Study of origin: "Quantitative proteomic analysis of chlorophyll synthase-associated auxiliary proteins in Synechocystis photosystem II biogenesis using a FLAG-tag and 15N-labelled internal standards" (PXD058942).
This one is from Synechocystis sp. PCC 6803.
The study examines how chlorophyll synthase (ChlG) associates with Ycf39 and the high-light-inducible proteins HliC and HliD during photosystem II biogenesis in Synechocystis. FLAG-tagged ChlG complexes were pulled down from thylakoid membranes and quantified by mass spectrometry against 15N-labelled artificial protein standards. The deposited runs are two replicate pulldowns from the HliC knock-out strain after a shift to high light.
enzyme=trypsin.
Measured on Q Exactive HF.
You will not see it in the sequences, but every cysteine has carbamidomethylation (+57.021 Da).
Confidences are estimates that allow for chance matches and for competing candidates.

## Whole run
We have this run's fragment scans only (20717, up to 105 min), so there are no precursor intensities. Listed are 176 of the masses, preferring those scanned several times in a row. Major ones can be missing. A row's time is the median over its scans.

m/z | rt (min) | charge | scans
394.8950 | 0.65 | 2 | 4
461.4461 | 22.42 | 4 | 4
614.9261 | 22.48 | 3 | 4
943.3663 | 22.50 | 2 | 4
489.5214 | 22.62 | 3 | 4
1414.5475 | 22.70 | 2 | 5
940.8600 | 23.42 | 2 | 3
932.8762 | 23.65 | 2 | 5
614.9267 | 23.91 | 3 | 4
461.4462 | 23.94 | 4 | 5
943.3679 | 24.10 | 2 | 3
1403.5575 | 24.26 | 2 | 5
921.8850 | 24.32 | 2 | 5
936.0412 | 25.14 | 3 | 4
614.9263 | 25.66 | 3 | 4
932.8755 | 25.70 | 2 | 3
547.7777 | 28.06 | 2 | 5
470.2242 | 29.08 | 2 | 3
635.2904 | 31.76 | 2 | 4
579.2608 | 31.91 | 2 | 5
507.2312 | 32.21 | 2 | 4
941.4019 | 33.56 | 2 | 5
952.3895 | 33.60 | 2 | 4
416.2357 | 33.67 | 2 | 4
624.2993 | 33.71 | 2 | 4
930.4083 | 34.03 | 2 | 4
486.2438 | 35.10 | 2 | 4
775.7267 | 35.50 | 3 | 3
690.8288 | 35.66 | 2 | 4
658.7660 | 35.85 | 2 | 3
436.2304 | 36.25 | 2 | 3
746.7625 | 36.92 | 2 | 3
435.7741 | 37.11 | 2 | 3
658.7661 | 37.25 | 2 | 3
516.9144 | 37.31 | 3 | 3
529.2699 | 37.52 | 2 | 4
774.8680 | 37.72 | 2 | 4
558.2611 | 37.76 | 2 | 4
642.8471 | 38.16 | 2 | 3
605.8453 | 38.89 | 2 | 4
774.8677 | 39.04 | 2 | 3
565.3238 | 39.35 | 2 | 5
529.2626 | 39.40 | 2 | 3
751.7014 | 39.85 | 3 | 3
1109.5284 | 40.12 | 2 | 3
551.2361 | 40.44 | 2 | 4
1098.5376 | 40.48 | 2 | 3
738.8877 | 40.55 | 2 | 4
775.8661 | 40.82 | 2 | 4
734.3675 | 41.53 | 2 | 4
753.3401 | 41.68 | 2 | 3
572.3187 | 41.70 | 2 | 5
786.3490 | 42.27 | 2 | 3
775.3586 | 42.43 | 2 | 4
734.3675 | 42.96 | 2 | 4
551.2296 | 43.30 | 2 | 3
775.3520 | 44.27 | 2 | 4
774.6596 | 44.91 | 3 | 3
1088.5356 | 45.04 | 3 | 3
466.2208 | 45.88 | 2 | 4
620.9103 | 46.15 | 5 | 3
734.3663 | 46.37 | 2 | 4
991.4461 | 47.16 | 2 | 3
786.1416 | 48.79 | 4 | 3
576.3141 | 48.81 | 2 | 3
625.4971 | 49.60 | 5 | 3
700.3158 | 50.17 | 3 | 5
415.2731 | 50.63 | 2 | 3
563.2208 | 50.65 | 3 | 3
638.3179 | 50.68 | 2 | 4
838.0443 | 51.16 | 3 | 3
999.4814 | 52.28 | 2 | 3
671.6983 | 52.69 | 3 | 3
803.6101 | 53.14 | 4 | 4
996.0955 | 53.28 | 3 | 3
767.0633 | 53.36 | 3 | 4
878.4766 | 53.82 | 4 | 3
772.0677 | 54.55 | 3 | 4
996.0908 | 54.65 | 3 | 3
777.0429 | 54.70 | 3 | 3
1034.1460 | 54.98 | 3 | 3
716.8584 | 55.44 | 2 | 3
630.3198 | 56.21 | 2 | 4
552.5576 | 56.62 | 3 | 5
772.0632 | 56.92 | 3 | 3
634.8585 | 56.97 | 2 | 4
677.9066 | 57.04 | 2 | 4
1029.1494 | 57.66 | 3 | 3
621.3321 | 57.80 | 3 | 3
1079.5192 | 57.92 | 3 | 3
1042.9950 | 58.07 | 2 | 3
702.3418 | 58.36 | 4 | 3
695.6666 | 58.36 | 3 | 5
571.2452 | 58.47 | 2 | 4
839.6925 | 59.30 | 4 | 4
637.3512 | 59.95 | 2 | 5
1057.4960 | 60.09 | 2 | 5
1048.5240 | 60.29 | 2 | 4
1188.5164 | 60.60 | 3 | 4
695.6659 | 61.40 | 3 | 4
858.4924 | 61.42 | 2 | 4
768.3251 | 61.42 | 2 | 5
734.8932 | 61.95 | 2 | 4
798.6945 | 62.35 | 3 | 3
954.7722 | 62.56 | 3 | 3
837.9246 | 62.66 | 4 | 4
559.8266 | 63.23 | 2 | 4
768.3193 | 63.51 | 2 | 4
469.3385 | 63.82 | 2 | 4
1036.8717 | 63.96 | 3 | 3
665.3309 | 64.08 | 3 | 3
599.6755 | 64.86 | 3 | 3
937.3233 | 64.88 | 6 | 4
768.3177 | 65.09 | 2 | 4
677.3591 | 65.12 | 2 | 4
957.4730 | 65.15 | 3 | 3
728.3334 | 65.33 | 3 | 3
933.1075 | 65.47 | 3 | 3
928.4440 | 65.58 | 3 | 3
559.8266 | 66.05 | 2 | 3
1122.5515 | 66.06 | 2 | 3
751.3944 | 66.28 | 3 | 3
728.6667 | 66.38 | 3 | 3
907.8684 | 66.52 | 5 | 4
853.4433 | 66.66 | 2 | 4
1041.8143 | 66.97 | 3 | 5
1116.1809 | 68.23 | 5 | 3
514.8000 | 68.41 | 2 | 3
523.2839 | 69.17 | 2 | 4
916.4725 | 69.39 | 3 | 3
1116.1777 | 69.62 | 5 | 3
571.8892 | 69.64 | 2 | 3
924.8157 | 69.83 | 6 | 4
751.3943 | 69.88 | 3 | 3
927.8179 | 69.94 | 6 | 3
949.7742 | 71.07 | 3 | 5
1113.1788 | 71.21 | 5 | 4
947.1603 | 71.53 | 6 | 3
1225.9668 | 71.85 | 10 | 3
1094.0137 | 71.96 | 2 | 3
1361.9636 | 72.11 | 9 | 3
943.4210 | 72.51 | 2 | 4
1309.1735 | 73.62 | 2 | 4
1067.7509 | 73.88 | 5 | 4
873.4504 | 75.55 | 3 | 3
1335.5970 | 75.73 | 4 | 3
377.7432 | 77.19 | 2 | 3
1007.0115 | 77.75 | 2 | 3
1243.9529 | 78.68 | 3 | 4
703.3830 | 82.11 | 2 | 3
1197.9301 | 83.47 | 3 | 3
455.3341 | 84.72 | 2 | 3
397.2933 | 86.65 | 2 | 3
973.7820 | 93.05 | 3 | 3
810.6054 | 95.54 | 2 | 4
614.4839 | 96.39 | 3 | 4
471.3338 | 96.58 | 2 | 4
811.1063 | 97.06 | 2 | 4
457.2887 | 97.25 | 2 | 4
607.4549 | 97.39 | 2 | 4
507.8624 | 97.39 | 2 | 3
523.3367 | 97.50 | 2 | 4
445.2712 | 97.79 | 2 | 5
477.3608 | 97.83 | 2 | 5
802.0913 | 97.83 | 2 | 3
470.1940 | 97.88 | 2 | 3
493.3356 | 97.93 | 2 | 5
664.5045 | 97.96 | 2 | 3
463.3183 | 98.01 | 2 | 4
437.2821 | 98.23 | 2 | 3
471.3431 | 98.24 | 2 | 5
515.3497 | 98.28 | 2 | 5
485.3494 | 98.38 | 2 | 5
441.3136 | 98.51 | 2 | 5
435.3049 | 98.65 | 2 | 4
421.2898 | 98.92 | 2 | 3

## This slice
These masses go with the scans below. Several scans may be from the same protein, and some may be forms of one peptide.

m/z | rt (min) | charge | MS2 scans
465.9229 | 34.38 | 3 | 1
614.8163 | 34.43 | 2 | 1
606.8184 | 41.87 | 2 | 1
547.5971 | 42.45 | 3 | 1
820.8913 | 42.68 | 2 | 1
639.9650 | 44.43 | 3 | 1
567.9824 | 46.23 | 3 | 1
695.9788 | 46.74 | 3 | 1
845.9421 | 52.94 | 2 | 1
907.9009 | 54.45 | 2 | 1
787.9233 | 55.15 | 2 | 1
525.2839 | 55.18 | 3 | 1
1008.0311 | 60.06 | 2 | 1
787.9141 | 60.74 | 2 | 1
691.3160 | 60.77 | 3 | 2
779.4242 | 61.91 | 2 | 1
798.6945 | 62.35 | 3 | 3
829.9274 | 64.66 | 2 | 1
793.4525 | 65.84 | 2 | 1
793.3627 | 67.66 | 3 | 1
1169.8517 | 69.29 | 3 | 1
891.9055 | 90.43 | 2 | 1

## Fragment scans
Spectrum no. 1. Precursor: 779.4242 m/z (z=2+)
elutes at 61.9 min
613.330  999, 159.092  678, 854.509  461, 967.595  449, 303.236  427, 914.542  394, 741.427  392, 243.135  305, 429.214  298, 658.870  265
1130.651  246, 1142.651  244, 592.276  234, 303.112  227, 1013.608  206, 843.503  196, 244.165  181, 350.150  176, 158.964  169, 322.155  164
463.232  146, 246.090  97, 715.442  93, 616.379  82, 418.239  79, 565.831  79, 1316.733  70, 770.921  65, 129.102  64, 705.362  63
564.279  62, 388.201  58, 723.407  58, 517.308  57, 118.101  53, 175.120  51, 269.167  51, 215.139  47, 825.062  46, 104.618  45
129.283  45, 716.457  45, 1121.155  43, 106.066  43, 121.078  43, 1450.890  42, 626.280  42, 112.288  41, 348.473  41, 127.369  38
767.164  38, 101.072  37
Proposed peptide: MNGLEVAQVVVGSVR
Probability: 99%
Source protein: Small ribosomal subunit protein bS1A (rps1A, P73530)
Peak annotations: 101.072 is Q immonium, 175.120 is y1, 246.090 is b2, 303.112 is b3, 418.239 is y4, 517.308 is y5, 616.379 is y6, 715.442 is y7, 843.503 is y8, 914.542 is y9, 1013.608 is y10, 1142.651 is y11

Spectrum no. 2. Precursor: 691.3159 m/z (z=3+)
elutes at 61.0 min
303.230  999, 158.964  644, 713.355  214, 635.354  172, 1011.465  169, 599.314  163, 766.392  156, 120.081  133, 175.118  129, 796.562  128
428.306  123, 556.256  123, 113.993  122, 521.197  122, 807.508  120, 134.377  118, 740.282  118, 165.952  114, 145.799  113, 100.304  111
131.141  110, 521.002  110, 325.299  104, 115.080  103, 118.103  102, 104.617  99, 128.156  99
Proposed peptide: DRDLVNEM[Oxidation]ADEMAEIFR as its M+2 isotope
Probability: 85%
Source protein: Small ribosomal subunit protein bS1A (rps1A, P73530)
Peak annotations: 120.081 is F immonium, 175.118 is y1, 599.314 is b5, 635.354 is y5, 713.355 is b6, 766.392 is y6

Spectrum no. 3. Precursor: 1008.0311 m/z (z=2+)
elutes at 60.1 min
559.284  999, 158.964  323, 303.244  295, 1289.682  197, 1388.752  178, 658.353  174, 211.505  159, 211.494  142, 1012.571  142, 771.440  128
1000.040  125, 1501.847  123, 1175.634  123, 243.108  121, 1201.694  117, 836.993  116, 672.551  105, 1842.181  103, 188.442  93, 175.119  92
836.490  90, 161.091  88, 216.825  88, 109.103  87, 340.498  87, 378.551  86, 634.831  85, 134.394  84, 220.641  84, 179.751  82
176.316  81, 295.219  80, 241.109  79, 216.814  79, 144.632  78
Proposed peptide: NQAEALVNYQLLVPATDR
Probability: 99%
Source protein: Ribosome maturation factor RimM (rimM, P74035)
Peak annotations: 175.119 is y1, 243.108 is b2, 559.284 is y5, 658.353 is y6, 771.440 is y7, 1012.571 is y9, 1175.634 is y10, 1289.682 is y11, 1388.752 is y12, 1501.847 is y13

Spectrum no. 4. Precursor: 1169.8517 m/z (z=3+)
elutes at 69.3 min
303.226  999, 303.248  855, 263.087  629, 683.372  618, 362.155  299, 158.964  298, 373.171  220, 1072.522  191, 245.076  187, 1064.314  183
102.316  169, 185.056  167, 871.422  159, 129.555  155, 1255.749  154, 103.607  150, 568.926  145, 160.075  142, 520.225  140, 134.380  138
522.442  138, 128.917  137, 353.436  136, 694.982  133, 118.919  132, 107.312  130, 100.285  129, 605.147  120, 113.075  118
Proposed peptide: LAEAQGIPYEPPTSVDDTDDEEDESLAVSAVDE as its M+1 isotope
Probability: 60%
Source protein: Small ribosomal subunit protein bS1A (rps1A, P73530), if the peptide is right
Peak annotations: 245.076 is y2-H2O, 263.087 is y2, 362.155 is y3, 373.171 is internal-SAVD, 520.225 is y5, 683.372 is b7, 1072.522 is b10

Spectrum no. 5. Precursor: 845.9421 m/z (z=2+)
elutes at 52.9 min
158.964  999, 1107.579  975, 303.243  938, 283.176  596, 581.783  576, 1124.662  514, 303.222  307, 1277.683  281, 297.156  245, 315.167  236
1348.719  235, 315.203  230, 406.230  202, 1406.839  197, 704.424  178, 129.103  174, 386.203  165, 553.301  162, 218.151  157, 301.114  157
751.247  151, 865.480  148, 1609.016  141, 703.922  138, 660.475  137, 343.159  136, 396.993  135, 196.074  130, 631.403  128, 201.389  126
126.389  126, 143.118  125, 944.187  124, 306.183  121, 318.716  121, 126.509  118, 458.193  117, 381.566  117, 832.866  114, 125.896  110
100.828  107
Proposed peptide: GDGIAGIGGQAQLFTSAK
Probability: 90%
Source protein: Protein-export membrane protein SecG (ycf47, P74508)
Peak annotations: 129.103 is y1-H2O, 218.151 is y2, 315.167 is a4, 343.159 is b4, 406.230 is y4, 553.301 is y5, 865.480 is y8, 1107.579 is y11, 1277.683 is y13, 1348.719 is y14

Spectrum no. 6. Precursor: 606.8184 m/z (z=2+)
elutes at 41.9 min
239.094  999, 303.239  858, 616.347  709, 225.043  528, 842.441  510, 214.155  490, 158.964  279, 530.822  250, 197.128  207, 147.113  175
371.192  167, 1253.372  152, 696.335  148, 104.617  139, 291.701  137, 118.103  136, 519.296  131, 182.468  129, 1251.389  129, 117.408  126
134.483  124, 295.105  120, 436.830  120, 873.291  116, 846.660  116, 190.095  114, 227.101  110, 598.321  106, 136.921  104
Proposed peptide: QLEPEPGAMLK
Probability: 90%
Source protein: Small ribosomal subunit protein bS1A (rps1A, P73530)
Peak annotations: 147.113 is y1, 214.155 is a2, 371.192 is b3, 519.296 is y5, 616.347 is y6, 842.441 is y8

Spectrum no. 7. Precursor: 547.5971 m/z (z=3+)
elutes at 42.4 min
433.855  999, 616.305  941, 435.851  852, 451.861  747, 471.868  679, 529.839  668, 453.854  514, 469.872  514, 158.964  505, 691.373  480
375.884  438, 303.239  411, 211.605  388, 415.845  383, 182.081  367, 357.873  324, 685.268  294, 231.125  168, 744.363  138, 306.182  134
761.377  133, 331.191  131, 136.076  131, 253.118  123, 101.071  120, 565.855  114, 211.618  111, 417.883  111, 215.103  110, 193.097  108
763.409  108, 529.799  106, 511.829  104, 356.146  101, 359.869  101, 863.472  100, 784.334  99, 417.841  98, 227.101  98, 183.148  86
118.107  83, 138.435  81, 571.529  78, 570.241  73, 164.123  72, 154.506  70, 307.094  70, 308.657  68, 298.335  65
Proposed peptide: VDDPEEVLQPNETR
Probability: 90%
Source protein: Small ribosomal subunit protein bS1A (rps1A, P73530)
Peak annotations: 101.071 is Q immonium, 215.103 is b2, 308.657 is y5^2, 616.305 is y5, 685.268 is b6, 744.363 is y6, 784.334 is b7

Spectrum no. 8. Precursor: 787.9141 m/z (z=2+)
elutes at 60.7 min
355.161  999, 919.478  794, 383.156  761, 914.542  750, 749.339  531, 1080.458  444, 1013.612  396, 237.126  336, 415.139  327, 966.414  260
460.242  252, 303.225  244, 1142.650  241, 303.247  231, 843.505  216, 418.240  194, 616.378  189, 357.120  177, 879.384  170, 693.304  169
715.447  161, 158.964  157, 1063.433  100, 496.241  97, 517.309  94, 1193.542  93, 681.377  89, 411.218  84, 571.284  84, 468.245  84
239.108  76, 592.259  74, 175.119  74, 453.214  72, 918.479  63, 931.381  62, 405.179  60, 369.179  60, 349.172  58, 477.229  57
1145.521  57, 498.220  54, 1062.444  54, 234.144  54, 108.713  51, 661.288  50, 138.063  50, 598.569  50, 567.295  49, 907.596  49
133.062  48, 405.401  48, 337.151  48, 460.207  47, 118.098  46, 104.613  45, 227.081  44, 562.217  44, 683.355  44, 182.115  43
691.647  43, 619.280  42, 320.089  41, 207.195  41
Relative to scan 1, the neutral mass is about 16.98 Da heavier. The peaks in common include that scan's y4, y5, y6, y7, y8, y9, y10 and y11. Shifted by that mass: scan 1's b3 to 320.089.
Proposed peptide: M[Oxidation]N[Deamidated]GLEVAQVVVGSVR
Probability: 99%
Source protein: Small ribosomal subunit protein bS1A (rps1A, P73530)
Peak annotations: 175.119 is y1, 320.089 is b3, 369.179 is b4-CH4SO, 418.240 is y4, 498.220 is b5-CH4SO, 517.309 is y5, 562.217 is b5, 616.378 is y6, 661.288 is b6, 715.447 is y7, 843.505 is y8, 914.542 is y9, 1013.612 is y10, 1142.650 is y11

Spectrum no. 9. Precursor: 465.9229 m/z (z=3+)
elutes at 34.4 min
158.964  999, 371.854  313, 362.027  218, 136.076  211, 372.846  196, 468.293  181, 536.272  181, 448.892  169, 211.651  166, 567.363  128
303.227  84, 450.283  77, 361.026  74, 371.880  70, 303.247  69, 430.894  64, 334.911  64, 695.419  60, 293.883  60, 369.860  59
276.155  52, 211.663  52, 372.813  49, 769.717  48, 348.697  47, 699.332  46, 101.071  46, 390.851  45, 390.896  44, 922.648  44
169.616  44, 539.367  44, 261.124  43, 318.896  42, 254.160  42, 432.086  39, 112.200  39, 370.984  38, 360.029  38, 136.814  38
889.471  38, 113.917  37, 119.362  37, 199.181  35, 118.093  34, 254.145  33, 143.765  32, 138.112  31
Proposed peptide: RPITVQYPYEK as its M+2 isotope
Probability: 99%
Source protein: NAD(P)H-quinone oxidoreductase subunit I (ndhI, P26525)
Peak annotations: 101.071 is Q immonium, 136.076 is Y immonium, 254.160 is b2, 276.155 is y2, 450.283 is b4-H2O, 468.293 is b4, 536.272 is y4, 539.367 is a5, 567.363 is b5, 695.419 is b6, 699.332 is y5

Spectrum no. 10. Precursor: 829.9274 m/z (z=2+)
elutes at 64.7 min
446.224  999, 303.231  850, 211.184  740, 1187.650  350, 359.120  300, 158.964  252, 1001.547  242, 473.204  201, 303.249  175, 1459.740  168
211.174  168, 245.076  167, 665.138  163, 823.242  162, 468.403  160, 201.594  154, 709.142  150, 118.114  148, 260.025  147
Proposed peptide: DENLSVIISEIPSDK
Probability: 90%
Source protein: CyanoP (psbP, P73952)
Peak annotations: 245.076 is b2, 359.120 is b3, 446.224 is y4, 1001.547 is y9, 1187.650 is y11

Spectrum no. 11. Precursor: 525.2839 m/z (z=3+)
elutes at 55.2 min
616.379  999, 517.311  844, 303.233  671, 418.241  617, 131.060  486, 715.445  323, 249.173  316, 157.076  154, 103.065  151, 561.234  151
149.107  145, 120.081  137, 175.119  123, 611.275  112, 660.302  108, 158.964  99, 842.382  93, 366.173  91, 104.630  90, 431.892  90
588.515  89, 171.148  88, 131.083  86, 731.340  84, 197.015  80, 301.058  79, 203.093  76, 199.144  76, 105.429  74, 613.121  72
Relative to scan 8, the neutral mass is about 0.98 Da lighter. Recurring here: that scan's y1, y4, y5, y6 and y7. Shifted by that mass: that scan's b5 to 561.234, b6 to 660.302.
Proposed peptide: M[Oxidation]NGLEVAQVVVGSVR
Probability: 99%
Source protein: Small ribosomal subunit protein bS1A (rps1A, P73530)
Peak annotations: 171.148 is internal-VV-CO, 175.119 is y1, 199.144 is internal-VV, 418.241 is y4, 517.311 is y5, 561.234 is b5, 616.379 is y6, 660.302 is b6, 715.445 is y7, 731.340 is b7

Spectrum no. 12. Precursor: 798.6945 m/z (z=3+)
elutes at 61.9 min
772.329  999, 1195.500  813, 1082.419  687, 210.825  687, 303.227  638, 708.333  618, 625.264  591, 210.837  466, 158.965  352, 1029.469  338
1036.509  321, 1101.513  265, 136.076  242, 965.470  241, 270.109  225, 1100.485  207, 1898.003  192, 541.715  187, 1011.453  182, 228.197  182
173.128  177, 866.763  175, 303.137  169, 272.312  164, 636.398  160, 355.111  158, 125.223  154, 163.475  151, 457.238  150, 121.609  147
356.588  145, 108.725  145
Proposed peptide: YDYHFSPGDIVAGTVFSM[Oxidation]ESR
Probability: 90%
Source protein: Small ribosomal subunit protein bS1A (rps1A, P73530)
Peak annotations: 136.076 is Y immonium, 270.109 is internal-PGD, 541.715 is b9^2, 625.264 is y5, 708.333 is y6-CH4SO, 772.329 is y6, 965.470 is y9-CH4SO, 1011.453 is y9-H2O, 1029.469 is y9, 1036.509 is y10-CH4SO, 1082.419 is b9, 1100.485 is y10, 1195.500 is b10

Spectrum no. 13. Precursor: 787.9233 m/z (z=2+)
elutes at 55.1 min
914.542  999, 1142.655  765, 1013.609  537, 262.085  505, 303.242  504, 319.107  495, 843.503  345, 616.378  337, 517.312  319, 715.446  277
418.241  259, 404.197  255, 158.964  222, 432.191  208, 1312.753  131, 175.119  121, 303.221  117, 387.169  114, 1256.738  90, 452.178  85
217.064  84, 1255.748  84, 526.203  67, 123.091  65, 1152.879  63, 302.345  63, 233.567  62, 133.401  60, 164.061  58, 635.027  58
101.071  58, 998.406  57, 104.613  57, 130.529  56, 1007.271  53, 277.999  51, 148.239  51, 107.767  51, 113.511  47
Proposed peptide: M[Oxidation]NGLEVAQVVVGSVR as its M+1 isotope
Probability: 99%
Source protein: Small ribosomal subunit protein bS1A (rps1A, P73530)
Peak annotations: 101.071 is Q immonium, 175.119 is y1, 262.085 is b2, 319.107 is b3, 404.197 is a4, 418.241 is y4, 432.191 is b4, 517.312 is y5, 616.378 is y6, 715.446 is y7, 843.503 is y8, 914.542 is y9, 1013.609 is y10, 1142.655 is y11, 1312.753 is y13

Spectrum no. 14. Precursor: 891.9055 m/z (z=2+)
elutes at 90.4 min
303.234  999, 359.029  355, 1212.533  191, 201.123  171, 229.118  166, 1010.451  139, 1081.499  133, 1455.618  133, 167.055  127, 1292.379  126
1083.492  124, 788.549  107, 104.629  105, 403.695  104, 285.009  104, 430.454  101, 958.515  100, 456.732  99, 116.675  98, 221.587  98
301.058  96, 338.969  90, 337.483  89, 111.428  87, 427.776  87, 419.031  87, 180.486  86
Proposed peptide: DLVNEMADEMAEIFR
Probability: 90%
Source protein: Small ribosomal subunit protein bS1A (rps1A, P73530)
Peak annotations: 201.123 is a2, 229.118 is b2, 1010.451 is y8, 1081.499 is y9, 1212.533 is y10, 1455.618 is y12

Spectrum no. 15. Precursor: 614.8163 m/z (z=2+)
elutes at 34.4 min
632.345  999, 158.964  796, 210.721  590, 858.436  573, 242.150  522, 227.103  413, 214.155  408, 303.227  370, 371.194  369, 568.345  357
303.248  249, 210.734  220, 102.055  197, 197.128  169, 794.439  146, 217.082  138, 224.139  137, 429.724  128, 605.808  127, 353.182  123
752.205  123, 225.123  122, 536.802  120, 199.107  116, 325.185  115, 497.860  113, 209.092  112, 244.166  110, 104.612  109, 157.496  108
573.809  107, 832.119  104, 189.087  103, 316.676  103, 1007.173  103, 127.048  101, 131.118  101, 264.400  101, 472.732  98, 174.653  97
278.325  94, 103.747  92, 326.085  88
Compared with scan 6, the neutral mass is about 16.00 Da heavier. Recurring here: that scan's b3. Moved by the same mass: scan 6's y6 to 632.345, y8 to 858.436.
Proposed peptide: QLEPEPGAM[Oxidation]LK
Probability: 90%
Source protein: Small ribosomal subunit protein bS1A (rps1A, P73530)
Peak annotations: 102.055 is E immonium, 214.155 is a2, 224.139 is b2-H2O, 225.123 is b2-NH3, 242.150 is b2, 316.676 is y6^2, 353.182 is b3-H2O, 371.194 is b3, 429.724 is y8^2, 568.345 is y6-CH4SO, 605.808 is prec-H2O^2, 632.345 is y6, 794.439 is y8-CH4SO, 858.436 is y8

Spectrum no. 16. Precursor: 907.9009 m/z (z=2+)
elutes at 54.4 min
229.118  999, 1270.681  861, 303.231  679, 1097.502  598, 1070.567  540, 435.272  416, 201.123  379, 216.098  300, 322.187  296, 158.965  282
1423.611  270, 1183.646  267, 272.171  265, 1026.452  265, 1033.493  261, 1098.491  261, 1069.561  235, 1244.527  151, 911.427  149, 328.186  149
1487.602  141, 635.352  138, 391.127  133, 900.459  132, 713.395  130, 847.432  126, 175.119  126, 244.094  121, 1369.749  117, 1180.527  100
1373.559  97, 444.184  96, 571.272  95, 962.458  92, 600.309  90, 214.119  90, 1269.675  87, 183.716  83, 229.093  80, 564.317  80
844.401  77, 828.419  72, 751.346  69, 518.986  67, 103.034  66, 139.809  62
Against scan 14, the neutral mass is about 31.99 Da heavier. Recurring here: scan 14's b2. Moved by the same mass: that scan's y10 to 1244.527, y12 to 1487.602.
Proposed peptide: DLVNEM[Oxidation]ADEM[Oxidation]AEIFR
Probability: 99%
Source protein: Small ribosomal subunit protein bS1A (rps1A, P73530)
Peak annotations: 175.119 is y1, 201.123 is a2, 214.119 is internal-VN, 216.098 is internal-NE-CO, 229.118 is b2, 244.094 is internal-NE, 322.187 is y2, 328.186 is b3, 391.127 is internal-NEM[Oxidation], 435.272 is y3, 564.317 is y4, 571.272 is b5, 635.352 is y5, 847.432 is y7-CH4SO, 911.427 is y7, 962.458 is y8-CH4SO, 1026.452 is y8, 1033.493 is y9-CH4SO, 1097.502 is y9, 1180.527 is y10-CH4SO, 1244.527 is y10, 1373.559 is y11, 1423.611 is y12-CH4SO, 1487.602 is y12

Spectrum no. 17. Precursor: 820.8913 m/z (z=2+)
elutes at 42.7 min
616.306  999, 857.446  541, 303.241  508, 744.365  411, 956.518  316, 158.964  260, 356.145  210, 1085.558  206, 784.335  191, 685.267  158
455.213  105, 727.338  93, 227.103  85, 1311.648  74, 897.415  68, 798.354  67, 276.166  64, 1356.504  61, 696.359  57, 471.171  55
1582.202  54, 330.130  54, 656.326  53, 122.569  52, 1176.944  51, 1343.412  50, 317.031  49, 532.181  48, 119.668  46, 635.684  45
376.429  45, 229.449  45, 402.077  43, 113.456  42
The same neutral mass as scan 7, in a different charge state and at about the same time. The peaks in common include that scan's b6, b7, y5 and y6.
Proposed peptide: VDDPEEVLQPNETR
Probability: 99%
Source protein: Small ribosomal subunit protein bS1A (rps1A, P73530)
Peak annotations: 227.103 is internal-PE, 276.166 is y2, 330.130 is b3, 356.145 is internal-PEE, 455.213 is internal-PEEV, 471.171 is internal-DPEE, 616.306 is y5, 656.326 is y11^2, 685.267 is b6, 696.359 is internal-PEEVLQ, 727.338 is y6-NH3, 744.365 is y6, 784.335 is b7, 857.446 is y7, 897.415 is b8, 956.518 is y8, 1085.558 is y9, 1311.648 is y11

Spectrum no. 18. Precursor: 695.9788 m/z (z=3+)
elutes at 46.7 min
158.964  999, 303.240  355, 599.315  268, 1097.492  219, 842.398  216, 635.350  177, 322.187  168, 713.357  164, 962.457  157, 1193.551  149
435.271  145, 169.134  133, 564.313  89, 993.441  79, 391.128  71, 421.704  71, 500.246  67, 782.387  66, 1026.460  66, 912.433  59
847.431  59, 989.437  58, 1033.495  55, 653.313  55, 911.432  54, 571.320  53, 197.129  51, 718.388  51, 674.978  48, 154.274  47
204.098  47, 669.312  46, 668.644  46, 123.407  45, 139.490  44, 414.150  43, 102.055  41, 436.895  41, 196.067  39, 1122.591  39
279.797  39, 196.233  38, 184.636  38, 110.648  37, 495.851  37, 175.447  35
Against scan 16, the neutral mass is about 271.13 Da heavier. Recurring here: scan 16's y2, y3, y4, y5, y7, y8 and y9. Shifted by that mass: that scan's b2 to 500.246 (b4 here), b3 to 599.315 (b5 here), b5 to 842.398 (b7 here).
Proposed peptide: DRDLVNEM[Oxidation]ADEM[Oxidation]AEIFR
Probability: 99%
Source protein: Small ribosomal subunit protein bS1A (rps1A, P73530)
Peak annotations: 102.055 is E immonium, 322.187 is y2, 391.128 is internal-NEM[Oxidation], 421.704 is b7^2, 435.271 is y3, 500.246 is b4, 564.313 is y4, 571.320 is a5, 599.315 is b5, 635.350 is y5, 713.357 is b6, 718.388 is y6-CH4SO, 782.387 is y6, 842.398 is b7, 847.431 is y7-CH4SO, 911.432 is y7, 912.433 is y7+i, 962.457 is y8-CH4SO, 989.437 is b8, 1026.460 is y8, 1033.495 is y9-CH4SO, 1097.492 is y9

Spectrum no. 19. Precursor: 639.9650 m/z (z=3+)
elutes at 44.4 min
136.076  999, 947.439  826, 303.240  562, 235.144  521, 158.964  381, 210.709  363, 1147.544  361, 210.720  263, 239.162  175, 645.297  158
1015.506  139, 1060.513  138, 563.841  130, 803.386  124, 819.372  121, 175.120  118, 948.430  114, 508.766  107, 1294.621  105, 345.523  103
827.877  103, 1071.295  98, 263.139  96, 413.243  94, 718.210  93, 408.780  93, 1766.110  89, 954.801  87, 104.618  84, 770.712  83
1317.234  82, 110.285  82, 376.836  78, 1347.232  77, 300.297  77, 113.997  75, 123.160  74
Proposed peptide: VYSDSAFSLGAYEQSHR as its M+1 isotope
Probability: 90%
Source protein: Slr7012 protein (slr7012, Q6ZEI6)
Peak annotations: 136.076 is Y immonium, 175.120 is y1, 235.144 is a2, 263.139 is b2, 819.372 is y6, 827.877 is y15^2, 947.439 is y8, 1060.513 is y9, 1147.544 is y10, 1294.621 is y11

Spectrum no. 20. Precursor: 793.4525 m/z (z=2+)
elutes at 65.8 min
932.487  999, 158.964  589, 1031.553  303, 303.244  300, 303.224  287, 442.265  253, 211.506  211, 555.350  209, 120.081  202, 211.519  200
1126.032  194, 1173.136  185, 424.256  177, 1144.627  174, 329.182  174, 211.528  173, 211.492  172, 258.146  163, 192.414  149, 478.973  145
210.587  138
Proposed peptide: SLGALIVPNFDALQK
Probability: 90%
Source protein: Long-chain-fatty-acid CoA ligase (slr1609, P73004)
Peak annotations: 120.081 is F immonium, 258.146 is b3, 329.182 is b4, 424.256 is b5-H2O, 442.265 is b5, 555.350 is b6, 932.487 is y8, 1031.553 is y9, 1144.627 is y10

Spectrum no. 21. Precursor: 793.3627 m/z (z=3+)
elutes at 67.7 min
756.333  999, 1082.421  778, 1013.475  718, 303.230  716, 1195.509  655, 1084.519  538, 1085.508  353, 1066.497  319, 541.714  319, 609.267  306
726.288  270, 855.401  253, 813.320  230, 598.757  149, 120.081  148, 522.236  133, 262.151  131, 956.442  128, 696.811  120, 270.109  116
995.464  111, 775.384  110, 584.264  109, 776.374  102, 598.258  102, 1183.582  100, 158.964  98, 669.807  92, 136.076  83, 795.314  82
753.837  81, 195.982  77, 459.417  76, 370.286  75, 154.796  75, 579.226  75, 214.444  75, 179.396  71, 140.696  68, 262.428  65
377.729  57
Relative to scan 12, this peptide measures about 16.00 Da lighter. The peaks in common include scan 12's b9, b9^2 and b10. Moved by the same mass: scan 12's y5 to 609.267, y6 to 756.333, y9 to 1013.475.
Proposed peptide: YDYHFSPGDIVAGTVFSMESR
Probability: 99%
Source protein: Small ribosomal subunit protein bS1A (rps1A, P73530)
Peak annotations: 120.081 is F immonium, 136.076 is Y immonium, 262.151 is y2, 270.109 is internal-PGD, 522.236 is y4, 541.714 is b9^2, 579.226 is b4, 598.258 is b10^2, 598.757 is b10^2+i, 609.267 is y5, 726.288 is b5, 756.333 is y6, 795.314 is b6-H2O, 813.320 is b6, 855.401 is y7, 956.442 is y8, 995.464 is y9-H2O, 1013.475 is y9, 1066.497 is y10-H2O, 1082.421 is b9, 1084.519 is y10, 1183.582 is y11, 1195.509 is b10

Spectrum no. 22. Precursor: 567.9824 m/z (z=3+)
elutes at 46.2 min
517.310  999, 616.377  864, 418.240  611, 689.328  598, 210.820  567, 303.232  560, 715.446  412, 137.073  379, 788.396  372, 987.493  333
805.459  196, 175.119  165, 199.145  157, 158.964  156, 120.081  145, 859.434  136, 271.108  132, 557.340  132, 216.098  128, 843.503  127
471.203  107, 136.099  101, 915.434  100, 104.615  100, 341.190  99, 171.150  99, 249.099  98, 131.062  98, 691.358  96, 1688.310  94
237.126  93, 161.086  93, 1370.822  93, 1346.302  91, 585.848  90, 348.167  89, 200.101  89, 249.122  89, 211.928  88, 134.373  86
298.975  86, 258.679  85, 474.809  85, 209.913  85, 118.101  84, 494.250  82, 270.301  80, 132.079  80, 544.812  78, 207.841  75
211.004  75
Relative to scan 11, this peptide measures about 128.10 Da heavier. Recurring here: scan 11's y1, y4, y5, y6 and y7. Shifted by that mass: scan 11's b5 to 689.328 (b6 here), b6 to 788.396 (b7 here), b7 to 859.434 (b8 here).
Proposed peptide: KM[Oxidation]NGLEVAQVVVGSVR
Probability: 99%
Source protein: Small ribosomal subunit protein bS1A (rps1A, P73530)
Peak annotations: 171.150 is internal-VV-CO, 175.119 is y1, 199.145 is internal-VV, 200.101 is internal-AQ, 418.240 is y4, 494.250 is b9^2, 517.310 is y5, 616.377 is y6, 689.328 is b6, 715.446 is y7, 788.396 is b7, 843.503 is y8, 859.434 is b8, 987.493 is b9

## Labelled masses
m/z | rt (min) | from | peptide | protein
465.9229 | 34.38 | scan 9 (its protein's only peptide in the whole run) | RPITVQYPYEK as its M+2 isotope | ndhI (rests on one peptide)
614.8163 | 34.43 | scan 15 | QLEPEPGAM[Oxidation]LK | rps1A
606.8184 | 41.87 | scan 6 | QLEPEPGAMLK | rps1A
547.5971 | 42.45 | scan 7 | VDDPEEVLQPNETR | rps1A
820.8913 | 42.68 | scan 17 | VDDPEEVLQPNETR | rps1A
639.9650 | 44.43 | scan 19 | VYSDSAFSLGAYEQSHR as its M+1 isotope | Slr7012 protein (Q6ZEI6)
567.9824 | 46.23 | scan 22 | KM[Oxidation]NGLEVAQVVVGSVR | rps1A
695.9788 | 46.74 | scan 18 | DRDLVNEM[Oxidation]ADEM[Oxidation]AEIFR | rps1A
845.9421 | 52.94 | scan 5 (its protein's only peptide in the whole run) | GDGIAGIGGQAQLFTSAK | ycf47 (rests on one peptide)
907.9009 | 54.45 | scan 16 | DLVNEM[Oxidation]ADEM[Oxidation]AEIFR | rps1A
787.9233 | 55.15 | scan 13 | M[Oxidation]NGLEVAQVVVGSVR as its M+1 isotope | rps1A
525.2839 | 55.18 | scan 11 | M[Oxidation]NGLEVAQVVVGSVR | rps1A
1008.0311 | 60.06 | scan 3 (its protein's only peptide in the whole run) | NQAEALVNYQLLVPATDR | rimM (rests on one peptide)
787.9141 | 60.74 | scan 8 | M[Oxidation]N[Deamidated]GLEVAQVVVGSVR | rps1A
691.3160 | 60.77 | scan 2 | DRDLVNEM[Oxidation]ADEMAEIFR as its M+2 isotope | rps1A
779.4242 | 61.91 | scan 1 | MNGLEVAQVVVGSVR | rps1A
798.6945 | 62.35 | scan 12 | YDYHFSPGDIVAGTVFSM[Oxidation]ESR | rps1A
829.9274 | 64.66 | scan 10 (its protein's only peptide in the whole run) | DENLSVIISEIPSDK | psbP (rests on one peptide)
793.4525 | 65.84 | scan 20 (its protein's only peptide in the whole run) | SLGALIVPNFDALQK | Long-chain-fatty-acid CoA ligase (P73004) (rests on one peptide)
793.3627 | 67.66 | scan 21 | YDYHFSPGDIVAGTVFSMESR | rps1A
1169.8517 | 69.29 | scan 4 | LAEAQGIPYEPPTSVDDTDDEEDESLAVSAVDE as its M+1 isotope (uncertain) | rps1A, if the peptide is right
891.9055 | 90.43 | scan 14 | DLVNEMADEMAEIFR | rps1A

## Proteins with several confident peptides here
- Scans 1, 2, 6, 7, 8, 11, 12, 13, 14, 15, 16, 17, 18, 21 and 22: 7 peptides of Small ribosomal subunit protein bS1A (rps1A, P73530). These scans cover residues 24-44, 68-81, 189-204 and 265-292 of its 328 residues. Scan 4 may belong here too.